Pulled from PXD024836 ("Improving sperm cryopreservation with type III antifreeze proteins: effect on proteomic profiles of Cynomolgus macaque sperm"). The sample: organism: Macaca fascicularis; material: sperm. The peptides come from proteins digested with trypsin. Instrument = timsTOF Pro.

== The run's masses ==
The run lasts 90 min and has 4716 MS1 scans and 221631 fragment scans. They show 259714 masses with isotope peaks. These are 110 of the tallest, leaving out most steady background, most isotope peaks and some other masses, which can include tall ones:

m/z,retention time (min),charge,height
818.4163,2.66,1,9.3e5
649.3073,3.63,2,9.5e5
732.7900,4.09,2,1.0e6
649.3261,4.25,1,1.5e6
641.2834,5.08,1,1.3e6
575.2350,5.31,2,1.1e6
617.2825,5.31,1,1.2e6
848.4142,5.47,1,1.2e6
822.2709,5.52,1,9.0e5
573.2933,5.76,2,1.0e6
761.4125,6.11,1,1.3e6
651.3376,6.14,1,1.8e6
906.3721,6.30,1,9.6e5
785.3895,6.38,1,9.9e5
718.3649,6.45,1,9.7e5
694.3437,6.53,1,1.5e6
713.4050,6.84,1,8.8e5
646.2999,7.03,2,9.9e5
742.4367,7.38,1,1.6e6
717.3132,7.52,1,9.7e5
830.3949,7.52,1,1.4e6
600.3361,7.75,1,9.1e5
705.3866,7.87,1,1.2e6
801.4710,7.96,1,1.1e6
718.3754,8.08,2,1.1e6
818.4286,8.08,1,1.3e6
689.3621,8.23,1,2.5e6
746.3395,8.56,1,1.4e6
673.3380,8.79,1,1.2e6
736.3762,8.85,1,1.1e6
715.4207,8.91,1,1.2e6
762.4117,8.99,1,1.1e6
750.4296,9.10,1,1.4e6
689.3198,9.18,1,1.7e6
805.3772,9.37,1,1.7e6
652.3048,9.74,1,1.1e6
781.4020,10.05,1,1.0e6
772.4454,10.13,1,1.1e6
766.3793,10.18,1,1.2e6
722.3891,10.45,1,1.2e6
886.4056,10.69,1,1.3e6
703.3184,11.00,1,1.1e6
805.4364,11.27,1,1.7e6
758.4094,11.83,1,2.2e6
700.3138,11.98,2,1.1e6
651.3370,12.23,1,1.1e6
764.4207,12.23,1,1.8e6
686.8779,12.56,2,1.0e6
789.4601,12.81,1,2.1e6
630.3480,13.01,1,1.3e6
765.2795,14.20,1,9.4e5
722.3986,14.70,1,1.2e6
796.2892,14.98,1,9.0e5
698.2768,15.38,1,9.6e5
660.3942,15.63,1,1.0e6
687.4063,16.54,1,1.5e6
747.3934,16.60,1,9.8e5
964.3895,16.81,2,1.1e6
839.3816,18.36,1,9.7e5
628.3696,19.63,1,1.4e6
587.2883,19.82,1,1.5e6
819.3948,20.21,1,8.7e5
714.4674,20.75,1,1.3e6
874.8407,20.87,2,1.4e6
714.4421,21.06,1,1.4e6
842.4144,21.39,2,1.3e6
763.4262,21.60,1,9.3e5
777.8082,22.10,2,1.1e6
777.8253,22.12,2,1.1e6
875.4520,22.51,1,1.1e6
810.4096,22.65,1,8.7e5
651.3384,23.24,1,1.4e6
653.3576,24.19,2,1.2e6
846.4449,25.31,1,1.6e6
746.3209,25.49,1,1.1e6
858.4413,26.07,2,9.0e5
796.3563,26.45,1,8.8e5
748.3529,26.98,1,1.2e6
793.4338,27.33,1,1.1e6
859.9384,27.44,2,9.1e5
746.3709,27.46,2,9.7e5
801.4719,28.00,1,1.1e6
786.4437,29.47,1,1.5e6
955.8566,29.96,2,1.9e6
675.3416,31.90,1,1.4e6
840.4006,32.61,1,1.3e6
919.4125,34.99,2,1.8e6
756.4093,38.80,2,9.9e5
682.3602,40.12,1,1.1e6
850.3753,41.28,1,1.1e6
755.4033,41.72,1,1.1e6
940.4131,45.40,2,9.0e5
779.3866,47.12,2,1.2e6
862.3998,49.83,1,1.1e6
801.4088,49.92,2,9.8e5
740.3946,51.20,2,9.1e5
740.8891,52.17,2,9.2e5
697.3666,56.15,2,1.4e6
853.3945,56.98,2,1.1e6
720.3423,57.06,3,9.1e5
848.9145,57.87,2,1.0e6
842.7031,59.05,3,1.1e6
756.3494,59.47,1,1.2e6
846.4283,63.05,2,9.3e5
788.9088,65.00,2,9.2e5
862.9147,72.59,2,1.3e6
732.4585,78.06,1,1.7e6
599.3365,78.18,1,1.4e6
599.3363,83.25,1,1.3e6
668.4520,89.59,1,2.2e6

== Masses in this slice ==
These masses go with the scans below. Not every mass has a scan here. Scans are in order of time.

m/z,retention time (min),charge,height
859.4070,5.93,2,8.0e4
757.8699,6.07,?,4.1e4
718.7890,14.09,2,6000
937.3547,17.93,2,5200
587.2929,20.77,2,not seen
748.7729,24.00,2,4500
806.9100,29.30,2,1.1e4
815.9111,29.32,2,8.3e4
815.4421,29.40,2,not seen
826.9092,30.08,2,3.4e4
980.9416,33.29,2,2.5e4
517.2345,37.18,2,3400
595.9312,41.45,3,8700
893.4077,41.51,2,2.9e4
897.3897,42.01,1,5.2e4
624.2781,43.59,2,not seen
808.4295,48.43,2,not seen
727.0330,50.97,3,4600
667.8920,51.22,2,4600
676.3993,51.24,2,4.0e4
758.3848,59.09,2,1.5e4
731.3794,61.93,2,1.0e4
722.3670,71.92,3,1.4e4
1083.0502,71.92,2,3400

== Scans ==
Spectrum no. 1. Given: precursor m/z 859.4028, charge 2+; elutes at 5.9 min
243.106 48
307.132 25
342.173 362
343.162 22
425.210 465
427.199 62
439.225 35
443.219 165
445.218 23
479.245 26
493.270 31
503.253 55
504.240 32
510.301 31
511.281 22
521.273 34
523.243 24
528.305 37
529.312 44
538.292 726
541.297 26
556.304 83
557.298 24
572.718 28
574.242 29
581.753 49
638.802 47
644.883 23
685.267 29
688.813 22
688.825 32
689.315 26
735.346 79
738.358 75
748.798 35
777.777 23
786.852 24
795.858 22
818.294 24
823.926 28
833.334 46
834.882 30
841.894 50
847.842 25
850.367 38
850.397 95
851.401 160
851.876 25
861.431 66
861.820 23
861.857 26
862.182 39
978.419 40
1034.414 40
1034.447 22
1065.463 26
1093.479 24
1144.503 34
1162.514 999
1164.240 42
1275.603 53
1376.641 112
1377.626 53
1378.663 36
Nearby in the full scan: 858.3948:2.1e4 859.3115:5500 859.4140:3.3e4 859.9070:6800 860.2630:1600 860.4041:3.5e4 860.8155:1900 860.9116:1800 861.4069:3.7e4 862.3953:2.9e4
Peak labels: y6 at 735.35, y7 at 850.37, y8 at 978.42, y9 at 1065.46, y10 at 1162.51, y10++ at 581.75, y11 at 1275.60, y12 at 1376.64, y12++ at 688.83, y13++ at 738.36, b2 at 243.11, b3 at 342.17, b4 at 443.22, b5 at 556.30, b12 at 1377.63, b12++ at 689.32, y10-H2O at 1144.50, b4-H2O at 425.21, b5-H2O at 538.29, a5 at 528.31, prec-H2O++ at 850.40, int PSQDQE at 685.27
Hits:
- NQVTIPSQDQEHGHK, 99%

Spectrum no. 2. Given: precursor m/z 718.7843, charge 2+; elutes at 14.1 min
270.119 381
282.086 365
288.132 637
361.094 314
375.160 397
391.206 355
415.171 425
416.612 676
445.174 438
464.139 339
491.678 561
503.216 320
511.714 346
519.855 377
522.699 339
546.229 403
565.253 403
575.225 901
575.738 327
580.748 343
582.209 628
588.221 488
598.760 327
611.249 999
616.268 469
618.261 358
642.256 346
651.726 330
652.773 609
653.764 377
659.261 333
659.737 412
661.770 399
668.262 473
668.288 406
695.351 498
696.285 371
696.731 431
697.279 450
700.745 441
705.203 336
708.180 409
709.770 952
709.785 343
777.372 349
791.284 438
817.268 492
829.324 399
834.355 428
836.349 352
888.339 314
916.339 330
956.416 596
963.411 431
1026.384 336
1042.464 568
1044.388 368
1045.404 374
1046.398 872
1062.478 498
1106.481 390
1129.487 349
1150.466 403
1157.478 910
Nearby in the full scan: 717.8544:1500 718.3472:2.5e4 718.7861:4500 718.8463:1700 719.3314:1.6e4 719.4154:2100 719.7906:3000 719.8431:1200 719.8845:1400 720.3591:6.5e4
Peak labels: y11++ at 668.26, b4 at 464.14, b7 at 817.27, b8 at 916.34, b9 at 1044.39, b9++ at 522.70, b10 at 1157.48, y3-H2O at 375.16, y4-H2O at 503.22, y11-H2O++ at 659.26, b9-H2O at 1026.38, a8 at 888.34, a10 at 1129.49, prec-H2O++ at 709.79
Hits:
- TDC(cam)SDTHVQLTC(cam), 99%

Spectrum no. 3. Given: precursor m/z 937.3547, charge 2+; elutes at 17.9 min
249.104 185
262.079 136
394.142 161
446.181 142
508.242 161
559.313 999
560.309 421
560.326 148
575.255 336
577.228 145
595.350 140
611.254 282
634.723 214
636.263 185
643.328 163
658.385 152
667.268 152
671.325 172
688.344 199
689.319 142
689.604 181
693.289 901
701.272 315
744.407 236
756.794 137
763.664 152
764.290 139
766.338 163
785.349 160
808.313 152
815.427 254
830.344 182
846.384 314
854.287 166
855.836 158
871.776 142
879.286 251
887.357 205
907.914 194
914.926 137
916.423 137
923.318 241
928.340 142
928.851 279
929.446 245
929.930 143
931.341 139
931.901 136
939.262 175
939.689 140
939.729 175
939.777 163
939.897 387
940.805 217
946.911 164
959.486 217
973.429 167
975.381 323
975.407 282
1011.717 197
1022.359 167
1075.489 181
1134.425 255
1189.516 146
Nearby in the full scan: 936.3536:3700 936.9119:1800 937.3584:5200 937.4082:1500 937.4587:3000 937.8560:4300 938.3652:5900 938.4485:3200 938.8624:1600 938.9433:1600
Peak labels: y6 at 693.29, y7 at 830.34, y10 at 1134.43, y13++ at 764.29, prec-NH3++ at 928.85
Hits:
- VC(cam)SEYTC(cam)SGHGVC(cam)DSR, 40%
- another sequence or form, 60%

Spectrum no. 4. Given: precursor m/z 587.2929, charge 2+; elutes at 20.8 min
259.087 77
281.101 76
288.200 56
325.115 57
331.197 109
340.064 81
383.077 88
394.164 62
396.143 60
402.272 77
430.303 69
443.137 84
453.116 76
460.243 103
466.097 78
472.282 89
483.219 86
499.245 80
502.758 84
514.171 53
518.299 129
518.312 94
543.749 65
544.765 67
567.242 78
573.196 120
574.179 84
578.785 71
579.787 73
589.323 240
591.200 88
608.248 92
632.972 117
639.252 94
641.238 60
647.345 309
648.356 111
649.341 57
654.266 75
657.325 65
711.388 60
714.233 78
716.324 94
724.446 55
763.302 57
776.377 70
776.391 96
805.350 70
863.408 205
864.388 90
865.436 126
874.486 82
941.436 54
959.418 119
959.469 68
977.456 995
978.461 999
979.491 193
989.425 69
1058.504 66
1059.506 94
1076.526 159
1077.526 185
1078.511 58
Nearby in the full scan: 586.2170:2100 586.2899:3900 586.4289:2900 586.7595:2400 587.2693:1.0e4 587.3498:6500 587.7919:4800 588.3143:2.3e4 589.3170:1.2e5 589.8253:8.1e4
Peak labels: y2 at 288.20, y4 at 518.31, y5 at 647.35, y6 at 776.39, y7 at 863.41, y8 at 977.46, y9 at 1076.53, y8-H2O at 959.47, y9-H2O at 1058.50, y9-NH3 at 1059.51, b6-NH3 at 639.25, prec-NH3++ at 578.79, y8 isotope at 978.46, y9 isotope at 1077.53
Hits:
- PVNSEEMVLR, 99%

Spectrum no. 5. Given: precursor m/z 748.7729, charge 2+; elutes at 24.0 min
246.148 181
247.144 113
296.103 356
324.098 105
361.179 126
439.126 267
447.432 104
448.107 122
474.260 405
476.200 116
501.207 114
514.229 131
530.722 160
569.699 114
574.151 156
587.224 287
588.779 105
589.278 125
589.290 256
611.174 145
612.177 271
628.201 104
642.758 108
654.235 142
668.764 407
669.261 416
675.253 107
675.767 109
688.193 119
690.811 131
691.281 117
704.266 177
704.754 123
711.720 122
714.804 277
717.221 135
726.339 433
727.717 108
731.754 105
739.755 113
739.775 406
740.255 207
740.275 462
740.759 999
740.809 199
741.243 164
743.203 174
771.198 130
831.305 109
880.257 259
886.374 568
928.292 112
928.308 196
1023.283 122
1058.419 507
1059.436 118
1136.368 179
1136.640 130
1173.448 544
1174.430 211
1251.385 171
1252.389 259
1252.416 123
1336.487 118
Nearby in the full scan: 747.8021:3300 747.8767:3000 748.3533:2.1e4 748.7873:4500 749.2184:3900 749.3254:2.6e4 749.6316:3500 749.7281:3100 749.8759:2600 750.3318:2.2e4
Peak labels: y3 at 361.18, y4 at 474.26, y5 at 589.29, y6 at 726.34, y7 at 886.37, y8++ at 501.21, y9 at 1058.42, y10 at 1173.45, y10++ at 587.22, y11 at 1336.49, y11++ at 668.76, b2 at 324.10, b3 at 439.13, b5 at 611.17, b6 at 771.20, b8 at 1023.28, b9 at 1136.37, b10 at 1251.39, a2 at 296.10, a6 at 743.20, prec-H2O++ at 739.78, prec-NH3++ at 740.28, int DGDC(cam) at 448.11, y11++ isotope at 669.26, b10 isotope at 1252.39
Hits:
- C(cam)YDGDC(cam)HDLDAR, 99%

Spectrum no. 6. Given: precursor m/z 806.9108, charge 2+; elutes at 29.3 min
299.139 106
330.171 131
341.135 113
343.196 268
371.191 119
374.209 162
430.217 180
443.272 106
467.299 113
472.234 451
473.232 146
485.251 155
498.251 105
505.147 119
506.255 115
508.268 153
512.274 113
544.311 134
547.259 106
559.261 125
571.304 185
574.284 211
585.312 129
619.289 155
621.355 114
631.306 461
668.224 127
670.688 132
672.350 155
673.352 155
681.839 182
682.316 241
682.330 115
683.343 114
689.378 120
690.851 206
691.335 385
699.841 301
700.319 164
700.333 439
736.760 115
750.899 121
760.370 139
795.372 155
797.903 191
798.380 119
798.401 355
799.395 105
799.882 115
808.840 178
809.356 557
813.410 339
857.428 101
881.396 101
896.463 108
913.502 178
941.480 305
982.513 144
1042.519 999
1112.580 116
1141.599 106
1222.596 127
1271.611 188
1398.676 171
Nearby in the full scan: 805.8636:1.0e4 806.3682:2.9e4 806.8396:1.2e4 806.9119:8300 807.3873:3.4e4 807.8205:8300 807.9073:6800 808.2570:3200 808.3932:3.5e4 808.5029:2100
Peak labels: y3 at 374.21, y5 at 631.31, y6 at 700.33, y7 at 813.41, y8 at 941.48, y9 at 1042.52, y10 at 1141.60, y12 at 1398.68, y12++ at 699.84, b3 at 343.20, b4 at 472.23, b5 at 571.30, b6 at 672.35, b8 at 913.50, b9 at 982.51, y4-H2O at 485.25, y6-H2O at 682.33, y12-H2O++ at 690.85, y12-NH3++ at 691.34, b8-NH3 at 896.46, b11-NH3 at 1222.60, prec-H2O++ at 797.90, prec-NH3++ at 798.40, int LQE at 371.19
Hits:
- TLQEVTQLS(-h2o)QEAQR, 70%
- TLQEVTQLSQE(-h2o)AQR, 20%
The doubt is over which residue is modified.

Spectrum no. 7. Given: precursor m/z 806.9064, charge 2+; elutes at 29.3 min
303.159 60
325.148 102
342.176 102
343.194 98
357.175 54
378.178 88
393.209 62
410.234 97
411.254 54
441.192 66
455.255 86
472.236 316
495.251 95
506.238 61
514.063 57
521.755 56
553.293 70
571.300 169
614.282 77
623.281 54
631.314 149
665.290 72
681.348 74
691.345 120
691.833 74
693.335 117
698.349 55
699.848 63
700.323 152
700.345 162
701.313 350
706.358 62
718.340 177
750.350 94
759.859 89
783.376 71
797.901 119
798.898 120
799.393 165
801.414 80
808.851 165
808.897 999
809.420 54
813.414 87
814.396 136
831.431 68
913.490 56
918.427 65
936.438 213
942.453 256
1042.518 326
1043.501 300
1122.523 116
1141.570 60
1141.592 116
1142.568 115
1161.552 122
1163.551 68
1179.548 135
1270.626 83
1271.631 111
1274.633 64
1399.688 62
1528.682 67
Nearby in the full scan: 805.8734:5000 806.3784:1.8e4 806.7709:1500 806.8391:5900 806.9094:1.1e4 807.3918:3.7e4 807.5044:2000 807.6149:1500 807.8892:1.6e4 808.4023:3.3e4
Peak labels: y5 at 631.31, y6 at 718.34, y7 at 831.43, y9 at 1042.52, y10 at 1141.59, y11 at 1270.63, y12++ at 699.85, b3 at 343.19, b4 at 472.24, b5 at 571.30, y5-NH3 at 614.28, y6-H2O at 700.32, y6-NH3 at 701.31, y7-H2O at 813.41, y7-NH3 at 814.40, y8-NH3 at 942.45, b5-H2O at 553.29, prec-H2O++ at 797.90, int QEV at 357.18, y11 isotope at 1271.63
Hits:
- TLQEVT(-h2o)QLSQEAQR, 75%
- TLQEVTQLS(-h2o)QEAQR, 10%
The doubt is over which residue is modified.

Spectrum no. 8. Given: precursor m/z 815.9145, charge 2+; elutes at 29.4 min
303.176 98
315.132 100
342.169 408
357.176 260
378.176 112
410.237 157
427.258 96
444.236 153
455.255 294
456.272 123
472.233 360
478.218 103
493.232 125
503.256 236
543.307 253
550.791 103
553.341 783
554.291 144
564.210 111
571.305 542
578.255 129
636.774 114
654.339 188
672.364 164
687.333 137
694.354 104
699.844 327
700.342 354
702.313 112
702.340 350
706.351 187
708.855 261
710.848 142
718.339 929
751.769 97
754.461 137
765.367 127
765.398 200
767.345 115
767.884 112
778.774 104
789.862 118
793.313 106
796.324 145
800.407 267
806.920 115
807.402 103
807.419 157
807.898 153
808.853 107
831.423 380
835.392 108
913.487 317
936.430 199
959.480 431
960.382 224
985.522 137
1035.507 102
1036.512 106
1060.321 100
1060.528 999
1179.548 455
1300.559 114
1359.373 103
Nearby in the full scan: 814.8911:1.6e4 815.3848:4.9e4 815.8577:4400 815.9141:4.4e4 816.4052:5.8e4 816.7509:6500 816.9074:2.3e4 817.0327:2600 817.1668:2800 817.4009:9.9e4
Peak labels: y2 at 303.18, y4 at 503.26, y6 at 718.34, y7 at 831.42, y8 at 959.48, y9 at 1060.53, y12++ at 708.86, y13++ at 765.40, b4 at 472.23, b5 at 571.31, b6 at 672.36, b7 at 800.41, b8 at 913.49, y6-H2O at 700.34, y12-H2O++ at 699.84, b6-H2O at 654.34, a5 at 543.31, prec-H2O++ at 806.92, prec-NH3++ at 807.40, int QEV at 357.18, prec-H2O++ isotope at 807.42, prec-NH3++ isotope at 807.90
Hits:
- TLQEVTQLSQEAQR, 99%

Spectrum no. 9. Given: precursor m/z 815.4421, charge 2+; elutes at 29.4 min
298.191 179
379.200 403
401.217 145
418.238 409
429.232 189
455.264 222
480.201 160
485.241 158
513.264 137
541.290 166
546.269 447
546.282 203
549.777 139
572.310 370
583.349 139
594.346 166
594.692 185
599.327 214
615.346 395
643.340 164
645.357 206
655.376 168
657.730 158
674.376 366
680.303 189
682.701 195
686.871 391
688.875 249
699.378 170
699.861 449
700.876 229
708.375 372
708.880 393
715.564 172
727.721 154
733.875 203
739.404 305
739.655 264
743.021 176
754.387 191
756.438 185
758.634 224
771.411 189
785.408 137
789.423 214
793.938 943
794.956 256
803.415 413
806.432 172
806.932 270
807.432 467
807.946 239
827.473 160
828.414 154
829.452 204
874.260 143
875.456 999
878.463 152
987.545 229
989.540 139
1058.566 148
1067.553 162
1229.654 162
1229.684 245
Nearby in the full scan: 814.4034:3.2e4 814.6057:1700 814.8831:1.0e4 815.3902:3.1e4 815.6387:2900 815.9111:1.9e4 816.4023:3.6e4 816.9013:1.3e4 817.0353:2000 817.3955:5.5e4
Peak labels: y6 at 546.28, y7 at 674.38, y8 at 803.42, y10 at 987.55, y11 at 1058.57, y12 at 1229.68, y12++ at 615.35, y13++ at 708.38, b3 at 401.22, b4 at 572.31, b5 at 643.34, b6 at 756.44, b7 at 827.47, y8-H2O at 785.41, y13-H2O++ at 699.38, y13-NH3++ at 699.86, b6-NH3 at 739.40, b14-NH3++ at 733.88, prec-H2O++ at 806.43, prec-NH3++ at 806.93, y13++ isotope at 708.88, prec-NH3++ isotope at 807.43
Hits:
- TLWK(carb)ALAEKPASSGK, 90%

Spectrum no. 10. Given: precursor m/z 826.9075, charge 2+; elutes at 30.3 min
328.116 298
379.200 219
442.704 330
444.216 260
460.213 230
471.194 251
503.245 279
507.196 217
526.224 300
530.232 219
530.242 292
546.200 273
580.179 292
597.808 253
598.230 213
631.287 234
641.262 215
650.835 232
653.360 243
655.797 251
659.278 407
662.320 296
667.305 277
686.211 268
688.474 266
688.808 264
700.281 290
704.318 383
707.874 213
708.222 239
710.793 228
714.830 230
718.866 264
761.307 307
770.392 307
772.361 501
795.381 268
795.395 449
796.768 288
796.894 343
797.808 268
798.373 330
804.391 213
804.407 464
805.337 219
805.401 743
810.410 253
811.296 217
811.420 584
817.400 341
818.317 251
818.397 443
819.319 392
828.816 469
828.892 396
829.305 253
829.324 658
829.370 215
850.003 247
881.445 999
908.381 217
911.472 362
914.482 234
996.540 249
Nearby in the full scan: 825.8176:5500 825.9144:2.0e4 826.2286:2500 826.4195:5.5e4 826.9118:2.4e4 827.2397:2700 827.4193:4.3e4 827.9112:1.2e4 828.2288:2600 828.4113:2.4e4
Peak labels: y6 at 810.41, y7 at 881.45, y10++ at 597.81, y11++ at 662.32, y12++ at 718.87, b5 at 530.24, b6 at 659.28, b7 at 772.36, b6-H2O at 641.26, a6 at 631.29, prec-NH3++ at 818.40
Hits:
- SELEAELAEQQHLR, 65%
- another sequence or form, 35%

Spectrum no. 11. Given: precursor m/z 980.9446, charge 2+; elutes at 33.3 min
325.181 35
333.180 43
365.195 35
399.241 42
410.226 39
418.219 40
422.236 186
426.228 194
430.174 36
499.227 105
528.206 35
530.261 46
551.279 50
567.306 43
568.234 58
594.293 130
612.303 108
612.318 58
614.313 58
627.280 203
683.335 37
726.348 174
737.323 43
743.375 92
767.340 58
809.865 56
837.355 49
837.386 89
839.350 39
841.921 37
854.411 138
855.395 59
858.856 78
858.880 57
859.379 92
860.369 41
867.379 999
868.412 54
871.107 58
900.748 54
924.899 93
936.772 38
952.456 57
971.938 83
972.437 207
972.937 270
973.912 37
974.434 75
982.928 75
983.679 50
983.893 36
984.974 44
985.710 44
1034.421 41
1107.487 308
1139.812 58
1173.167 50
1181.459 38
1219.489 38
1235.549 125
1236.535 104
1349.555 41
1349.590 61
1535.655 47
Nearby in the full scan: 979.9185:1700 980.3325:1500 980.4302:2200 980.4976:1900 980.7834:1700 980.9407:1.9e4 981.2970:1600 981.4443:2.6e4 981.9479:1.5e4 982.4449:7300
Peak labels: y4 at 422.24, y5 at 551.28, y7 at 767.34, y10 at 1107.49, y11 at 1235.55, y12 at 1349.59, y13 at 1535.66, y15++ at 867.38, b3 at 325.18, b4 at 426.23, b5 at 612.32, b6 at 726.35, b7 at 854.41, y14-H2O++ at 809.87, y15-NH3++ at 858.88, b5-H2O at 594.29, b7-NH3 at 837.39, prec-H2O++ at 971.94, prec-NH3++ at 972.44, int NPTW at 499.23, int PTWNQ at 627.28, y15-NH3++ isotope at 859.38, prec-NH3++ isotope at 972.94
Hits:
- LNPTWNQPDQDTEAGFK, 99%

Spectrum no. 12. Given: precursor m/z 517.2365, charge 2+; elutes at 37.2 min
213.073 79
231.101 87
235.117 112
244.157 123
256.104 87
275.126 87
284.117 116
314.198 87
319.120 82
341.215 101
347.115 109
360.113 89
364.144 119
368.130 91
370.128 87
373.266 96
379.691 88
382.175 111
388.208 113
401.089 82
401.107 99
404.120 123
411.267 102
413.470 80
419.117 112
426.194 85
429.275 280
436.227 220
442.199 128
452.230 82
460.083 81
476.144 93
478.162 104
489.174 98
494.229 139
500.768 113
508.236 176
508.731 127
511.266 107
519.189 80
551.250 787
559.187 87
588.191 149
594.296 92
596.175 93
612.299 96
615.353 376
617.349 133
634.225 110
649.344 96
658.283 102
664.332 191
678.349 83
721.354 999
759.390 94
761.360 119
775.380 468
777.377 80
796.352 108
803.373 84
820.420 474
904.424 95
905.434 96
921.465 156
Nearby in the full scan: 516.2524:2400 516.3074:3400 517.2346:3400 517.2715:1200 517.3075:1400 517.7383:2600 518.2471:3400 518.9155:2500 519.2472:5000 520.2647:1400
Peak labels: y4 at 429.28, y5 at 615.35, y6 at 775.38, y7 at 904.42, b3 at 419.12, y4-H2O at 411.27, b3-H2O at 401.11, y7 isotope at 905.43
Hits:
- EEC(cam)WGKPK, 98%

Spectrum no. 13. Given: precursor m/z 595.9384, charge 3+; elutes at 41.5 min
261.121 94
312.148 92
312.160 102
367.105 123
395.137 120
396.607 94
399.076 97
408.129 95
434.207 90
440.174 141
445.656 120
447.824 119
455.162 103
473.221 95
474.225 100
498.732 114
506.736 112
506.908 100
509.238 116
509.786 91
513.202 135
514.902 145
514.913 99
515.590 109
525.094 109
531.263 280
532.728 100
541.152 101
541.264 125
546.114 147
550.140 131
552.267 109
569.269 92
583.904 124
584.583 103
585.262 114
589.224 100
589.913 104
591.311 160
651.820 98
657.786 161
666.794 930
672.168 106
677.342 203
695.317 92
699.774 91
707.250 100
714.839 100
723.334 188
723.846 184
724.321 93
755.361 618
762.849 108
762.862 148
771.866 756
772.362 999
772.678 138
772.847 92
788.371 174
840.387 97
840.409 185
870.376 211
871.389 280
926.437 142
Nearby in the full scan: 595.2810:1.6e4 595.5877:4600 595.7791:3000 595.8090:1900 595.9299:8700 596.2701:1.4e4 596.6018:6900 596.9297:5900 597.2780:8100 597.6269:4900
Peak labels: y3 at 434.21, y4 at 531.26, y7 at 870.38, y11++ at 666.79, y12++ at 723.33, y13++ at 771.87, y13+++ at 514.91, y11-H2O++ at 657.79, y13-H2O++ at 762.86, y13++ isotope at 772.36
Hits:
- DQPLFDSLDHSPQMR, 90%

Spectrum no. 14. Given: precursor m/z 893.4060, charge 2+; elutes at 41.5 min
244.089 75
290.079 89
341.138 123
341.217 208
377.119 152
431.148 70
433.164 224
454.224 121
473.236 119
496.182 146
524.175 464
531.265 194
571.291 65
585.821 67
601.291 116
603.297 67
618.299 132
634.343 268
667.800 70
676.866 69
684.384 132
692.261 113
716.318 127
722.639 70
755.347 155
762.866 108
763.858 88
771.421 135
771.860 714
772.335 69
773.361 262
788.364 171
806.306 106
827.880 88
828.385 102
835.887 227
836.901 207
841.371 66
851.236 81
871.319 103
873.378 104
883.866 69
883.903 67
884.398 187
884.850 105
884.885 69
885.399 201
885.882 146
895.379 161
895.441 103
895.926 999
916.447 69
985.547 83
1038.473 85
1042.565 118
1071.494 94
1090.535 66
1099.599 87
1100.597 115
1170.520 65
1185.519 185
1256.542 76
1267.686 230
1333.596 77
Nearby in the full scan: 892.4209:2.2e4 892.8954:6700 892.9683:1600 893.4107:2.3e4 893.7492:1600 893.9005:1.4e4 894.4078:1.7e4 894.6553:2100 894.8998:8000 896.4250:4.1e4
Peak labels: y4 at 531.27, y5 at 618.30, y6 at 755.35, y10 at 1185.52, y13++ at 771.86, y14++ at 835.89, b2 at 244.09, b3 at 341.14, b4 at 454.22, b5 at 601.29, b6 at 716.32, b8 at 916.45, y13-H2O++ at 762.87, b12-H2O++ at 667.80, prec-H2O++ at 884.40, prec-NH3++ at 884.89, int PLFD at 473.24
Hits:
- DQPLFDSLDHSPQMR, 99%

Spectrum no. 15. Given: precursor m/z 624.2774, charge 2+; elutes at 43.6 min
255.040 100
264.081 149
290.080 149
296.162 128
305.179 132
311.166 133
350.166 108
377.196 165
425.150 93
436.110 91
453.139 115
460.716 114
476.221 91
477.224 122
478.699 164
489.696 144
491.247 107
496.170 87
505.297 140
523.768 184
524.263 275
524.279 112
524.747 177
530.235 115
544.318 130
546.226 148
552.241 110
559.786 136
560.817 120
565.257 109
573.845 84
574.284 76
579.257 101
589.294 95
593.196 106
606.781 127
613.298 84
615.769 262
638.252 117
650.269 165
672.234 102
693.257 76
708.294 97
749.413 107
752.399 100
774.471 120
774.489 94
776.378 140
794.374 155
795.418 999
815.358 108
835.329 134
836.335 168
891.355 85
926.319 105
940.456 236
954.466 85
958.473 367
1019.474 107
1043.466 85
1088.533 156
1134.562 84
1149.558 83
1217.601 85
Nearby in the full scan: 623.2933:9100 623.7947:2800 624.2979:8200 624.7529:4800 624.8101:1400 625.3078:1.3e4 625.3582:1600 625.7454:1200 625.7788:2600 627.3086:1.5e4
Peak labels: y3 at 377.20, y4 at 524.28, y7 at 795.42, y8 at 958.47, b2 at 290.08, b3 at 453.14, y8-H2O at 940.46, a3 at 425.15, prec-NH3++ at 615.77, int TFT at 350.17
Hits:
- C(cam)EYGLTFTEK, 50%
- another sequence or form, 50%

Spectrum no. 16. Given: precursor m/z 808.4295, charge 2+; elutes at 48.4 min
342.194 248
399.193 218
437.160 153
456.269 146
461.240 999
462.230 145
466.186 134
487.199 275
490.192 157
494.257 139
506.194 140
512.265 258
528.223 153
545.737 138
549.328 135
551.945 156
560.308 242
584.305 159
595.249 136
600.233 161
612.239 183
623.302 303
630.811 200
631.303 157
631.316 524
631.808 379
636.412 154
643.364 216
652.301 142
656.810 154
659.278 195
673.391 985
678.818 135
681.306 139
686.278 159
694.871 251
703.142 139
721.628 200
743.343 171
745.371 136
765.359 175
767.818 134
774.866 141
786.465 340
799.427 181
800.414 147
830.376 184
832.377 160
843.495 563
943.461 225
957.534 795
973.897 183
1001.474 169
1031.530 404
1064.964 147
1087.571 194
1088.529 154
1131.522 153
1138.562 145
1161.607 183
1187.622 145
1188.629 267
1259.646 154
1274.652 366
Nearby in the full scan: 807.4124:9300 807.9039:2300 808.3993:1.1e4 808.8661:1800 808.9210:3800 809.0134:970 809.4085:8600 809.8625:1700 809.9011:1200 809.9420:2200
Peak labels: y4 at 461.24, y5 at 560.31, y6 at 673.39, y7 at 786.47, y8 at 843.50, y9 at 957.53, y11 at 1187.62, y12 at 1274.65, b3 at 342.19, b8 at 830.38, b9 at 943.46, b5-H2O at 512.27, prec-H2O++ at 799.43
Hits:
- DLISTENGILVTQGR, 99%

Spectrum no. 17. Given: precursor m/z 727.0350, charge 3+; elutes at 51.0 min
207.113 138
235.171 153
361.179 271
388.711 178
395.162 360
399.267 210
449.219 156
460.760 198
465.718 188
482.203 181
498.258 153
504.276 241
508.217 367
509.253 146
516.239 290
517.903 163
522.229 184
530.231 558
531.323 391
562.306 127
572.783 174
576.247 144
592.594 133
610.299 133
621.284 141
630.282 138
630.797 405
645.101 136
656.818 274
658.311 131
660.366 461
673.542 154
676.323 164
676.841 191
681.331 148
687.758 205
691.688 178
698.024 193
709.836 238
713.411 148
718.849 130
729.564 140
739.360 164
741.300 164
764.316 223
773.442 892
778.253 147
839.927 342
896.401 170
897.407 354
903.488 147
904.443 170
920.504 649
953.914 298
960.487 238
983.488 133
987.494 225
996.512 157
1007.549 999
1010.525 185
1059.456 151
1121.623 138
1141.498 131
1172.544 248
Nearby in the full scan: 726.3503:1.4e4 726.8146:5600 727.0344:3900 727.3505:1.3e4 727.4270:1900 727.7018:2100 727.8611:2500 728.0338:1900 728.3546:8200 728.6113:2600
Peak labels: y7 at 920.50, y7++ at 460.76, y8 at 1007.55, y8++ at 504.28, b10 at 1059.46, b11 at 1172.54, y7-NH3 at 903.49
Hits:
- NSENLTANNTLSKPTRYQK, 25%
- another sequence or form, 75%

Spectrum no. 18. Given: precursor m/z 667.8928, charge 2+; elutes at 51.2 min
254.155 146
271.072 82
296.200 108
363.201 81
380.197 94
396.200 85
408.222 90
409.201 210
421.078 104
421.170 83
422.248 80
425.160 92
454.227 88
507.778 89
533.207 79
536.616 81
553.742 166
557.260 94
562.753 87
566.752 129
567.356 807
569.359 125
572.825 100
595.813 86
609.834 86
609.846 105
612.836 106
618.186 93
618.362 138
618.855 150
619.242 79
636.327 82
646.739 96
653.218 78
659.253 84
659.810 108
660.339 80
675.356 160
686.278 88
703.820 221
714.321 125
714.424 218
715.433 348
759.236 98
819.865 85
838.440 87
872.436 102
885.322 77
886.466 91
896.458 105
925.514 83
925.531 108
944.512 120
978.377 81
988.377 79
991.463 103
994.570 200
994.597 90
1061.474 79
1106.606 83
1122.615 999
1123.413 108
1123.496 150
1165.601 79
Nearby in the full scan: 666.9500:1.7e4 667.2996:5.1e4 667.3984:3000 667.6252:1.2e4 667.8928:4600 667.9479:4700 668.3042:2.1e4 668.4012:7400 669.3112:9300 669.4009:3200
Peak labels: nothing assigned
Hits: no confident match

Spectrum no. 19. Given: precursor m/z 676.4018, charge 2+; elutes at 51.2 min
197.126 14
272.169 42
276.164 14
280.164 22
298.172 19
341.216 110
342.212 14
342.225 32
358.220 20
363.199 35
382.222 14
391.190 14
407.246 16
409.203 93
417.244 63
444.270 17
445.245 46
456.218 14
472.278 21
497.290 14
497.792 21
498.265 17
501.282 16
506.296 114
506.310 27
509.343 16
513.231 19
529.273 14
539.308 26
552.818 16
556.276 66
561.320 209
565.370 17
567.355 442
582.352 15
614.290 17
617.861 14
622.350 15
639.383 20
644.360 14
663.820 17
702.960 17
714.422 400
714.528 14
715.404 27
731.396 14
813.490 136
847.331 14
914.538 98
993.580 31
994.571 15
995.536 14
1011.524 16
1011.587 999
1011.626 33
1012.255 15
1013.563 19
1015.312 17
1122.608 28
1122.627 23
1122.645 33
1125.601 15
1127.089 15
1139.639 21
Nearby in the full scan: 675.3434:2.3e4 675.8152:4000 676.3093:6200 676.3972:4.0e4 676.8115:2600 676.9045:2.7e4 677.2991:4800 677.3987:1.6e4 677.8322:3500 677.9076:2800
Peak labels: y2 at 272.17, y5 at 567.36, y6 at 714.42, y7 at 813.49, y7++ at 407.25, y8 at 914.54, y9 at 1011.59, y9++ at 506.30, y10 at 1139.64, b3 at 341.22, b5 at 539.31, y9-H2O at 993.58, y9-NH3 at 994.57, y9-H2O++ at 497.29, y10-NH3 at 1122.63, y10-H2O++ at 561.32, y11-H2O++ at 617.86, int PV at 197.13, int PTV-H2O at 280.16, int PTV at 298.17
Hits:
- VLQPTVFPVVPR, 99%

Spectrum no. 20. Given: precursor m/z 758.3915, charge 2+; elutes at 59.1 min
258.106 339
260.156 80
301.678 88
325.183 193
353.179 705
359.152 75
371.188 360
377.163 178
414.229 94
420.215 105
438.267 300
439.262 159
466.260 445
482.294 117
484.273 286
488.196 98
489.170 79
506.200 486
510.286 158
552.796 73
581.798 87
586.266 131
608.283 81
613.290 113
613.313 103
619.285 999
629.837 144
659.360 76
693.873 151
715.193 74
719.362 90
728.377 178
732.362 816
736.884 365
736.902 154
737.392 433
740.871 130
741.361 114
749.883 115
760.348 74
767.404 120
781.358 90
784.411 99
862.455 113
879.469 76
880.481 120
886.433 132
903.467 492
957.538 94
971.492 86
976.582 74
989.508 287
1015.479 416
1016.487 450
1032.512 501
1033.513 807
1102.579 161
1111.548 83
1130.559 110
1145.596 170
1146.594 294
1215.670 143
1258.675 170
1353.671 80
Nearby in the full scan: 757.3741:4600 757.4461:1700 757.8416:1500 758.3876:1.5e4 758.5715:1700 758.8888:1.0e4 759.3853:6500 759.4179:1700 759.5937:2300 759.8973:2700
Peak labels: y3 at 377.16, y4 at 506.20, y5 at 619.29, y6 at 732.36, y7 at 903.47, y8 at 1032.51, y9 at 1145.60, y10 at 1258.68, y10++ at 629.84, y11++ at 693.87, b2 at 258.11, b3 at 371.19, b4 at 484.27, b5 at 613.31, b6 at 784.41, y3-H2O at 359.15, y4-H2O at 488.20, y7-NH3 at 886.43, y8-NH3 at 1015.48, b3-H2O at 353.18, b4-H2O at 466.26, prec-NH3++ at 749.88, int IEK(carb) at 414.23, y8-NH3 isotope at 1016.49
Hits:
- EQLIEK(carb)LIEDDK, 90%

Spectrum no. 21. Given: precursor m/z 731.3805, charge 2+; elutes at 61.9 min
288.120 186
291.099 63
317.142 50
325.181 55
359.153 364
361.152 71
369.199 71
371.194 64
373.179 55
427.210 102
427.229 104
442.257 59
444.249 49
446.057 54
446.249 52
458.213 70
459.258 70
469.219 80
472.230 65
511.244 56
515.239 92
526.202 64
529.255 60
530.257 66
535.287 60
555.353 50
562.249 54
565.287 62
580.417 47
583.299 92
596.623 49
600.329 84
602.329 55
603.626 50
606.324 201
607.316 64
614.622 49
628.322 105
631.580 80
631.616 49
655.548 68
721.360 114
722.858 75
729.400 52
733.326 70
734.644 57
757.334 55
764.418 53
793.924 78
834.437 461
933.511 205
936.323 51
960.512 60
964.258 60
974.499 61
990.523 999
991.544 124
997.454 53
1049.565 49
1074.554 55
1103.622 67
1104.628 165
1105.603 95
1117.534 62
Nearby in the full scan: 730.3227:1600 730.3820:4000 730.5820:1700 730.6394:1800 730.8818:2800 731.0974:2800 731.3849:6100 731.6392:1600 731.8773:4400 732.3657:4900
Peak labels: y4 at 459.26, y5 at 606.32, y6 at 721.36, y7 at 834.44, y8 at 933.51, y9 at 990.52, y10 at 1103.62, b3 at 288.12, b4 at 359.15, b5 at 472.23, b6 at 529.26, b7 at 628.32, b11 at 1117.53, b6-H2O at 511.24, a7 at 600.33, prec-NH3++ at 722.86
Hits:
- TGEALGVLDFNIGR, 99%

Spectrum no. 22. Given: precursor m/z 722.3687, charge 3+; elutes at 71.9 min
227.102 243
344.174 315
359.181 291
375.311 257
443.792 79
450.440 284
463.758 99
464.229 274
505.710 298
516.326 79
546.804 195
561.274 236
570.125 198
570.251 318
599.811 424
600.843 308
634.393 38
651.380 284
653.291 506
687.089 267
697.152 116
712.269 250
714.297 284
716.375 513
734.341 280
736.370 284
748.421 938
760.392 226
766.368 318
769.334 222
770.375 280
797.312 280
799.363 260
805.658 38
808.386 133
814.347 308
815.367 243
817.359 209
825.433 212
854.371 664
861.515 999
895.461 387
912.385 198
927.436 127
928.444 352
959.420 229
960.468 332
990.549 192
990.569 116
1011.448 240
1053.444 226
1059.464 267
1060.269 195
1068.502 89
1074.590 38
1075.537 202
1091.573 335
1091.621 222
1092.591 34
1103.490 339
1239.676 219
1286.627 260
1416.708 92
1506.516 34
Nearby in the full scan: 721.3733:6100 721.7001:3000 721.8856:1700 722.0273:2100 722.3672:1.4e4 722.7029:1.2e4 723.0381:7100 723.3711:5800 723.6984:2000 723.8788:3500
Peak labels: y5 at 634.39, y6 at 748.42, y7 at 861.52, y8 at 990.57, y9 at 1091.62, b7 at 814.35, b8 at 927.44, b8++ at 464.23, b13++ at 766.37, b16++ at 960.47, y9-NH3 at 1074.59, y15-NH3++ at 895.46, prec-H2O+++ at 716.38
Hits:
- TKEPEDNLFTELNFLQVK, 90%

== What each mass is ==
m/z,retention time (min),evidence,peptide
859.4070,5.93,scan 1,NQVTIPSQDQEHGHK
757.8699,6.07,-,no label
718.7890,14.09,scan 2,TDC(cam)SDTHVQLTC(cam)
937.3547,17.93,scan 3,VC(cam)SEYTC(cam)SGHGVC(cam)DSR (only a guess)
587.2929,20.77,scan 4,PVNSEEMVLR
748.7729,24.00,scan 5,C(cam)YDGDC(cam)HDLDAR
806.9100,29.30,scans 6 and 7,TLQEVT(-h2o)QLSQEAQR (site uncertain)
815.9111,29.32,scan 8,TLQEVTQLSQEAQR
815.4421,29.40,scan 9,TLWK(carb)ALAEKPASSGK
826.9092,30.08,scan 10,SELEAELAEQQHLR (uncertain)
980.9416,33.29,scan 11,LNPTWNQPDQDTEAGFK
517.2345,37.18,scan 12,EEC(cam)WGKPK
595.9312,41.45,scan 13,DQPLFDSLDHSPQMR
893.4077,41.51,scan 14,DQPLFDSLDHSPQMR
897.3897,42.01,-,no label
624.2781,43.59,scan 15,C(cam)EYGLTFTEK (uncertain)
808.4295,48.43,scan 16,DLISTENGILVTQGR
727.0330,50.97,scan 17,NSENLTANNTLSKPTRYQK (only a guess)
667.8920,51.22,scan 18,no label
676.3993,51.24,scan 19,VLQPTVFPVVPR
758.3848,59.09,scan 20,EQLIEK(carb)LIEDDK
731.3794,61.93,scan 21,TGEALGVLDFNIGR
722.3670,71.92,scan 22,TKEPEDNLFTELNFLQVK
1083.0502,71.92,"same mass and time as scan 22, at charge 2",TKEPEDNLFTELNFLQVK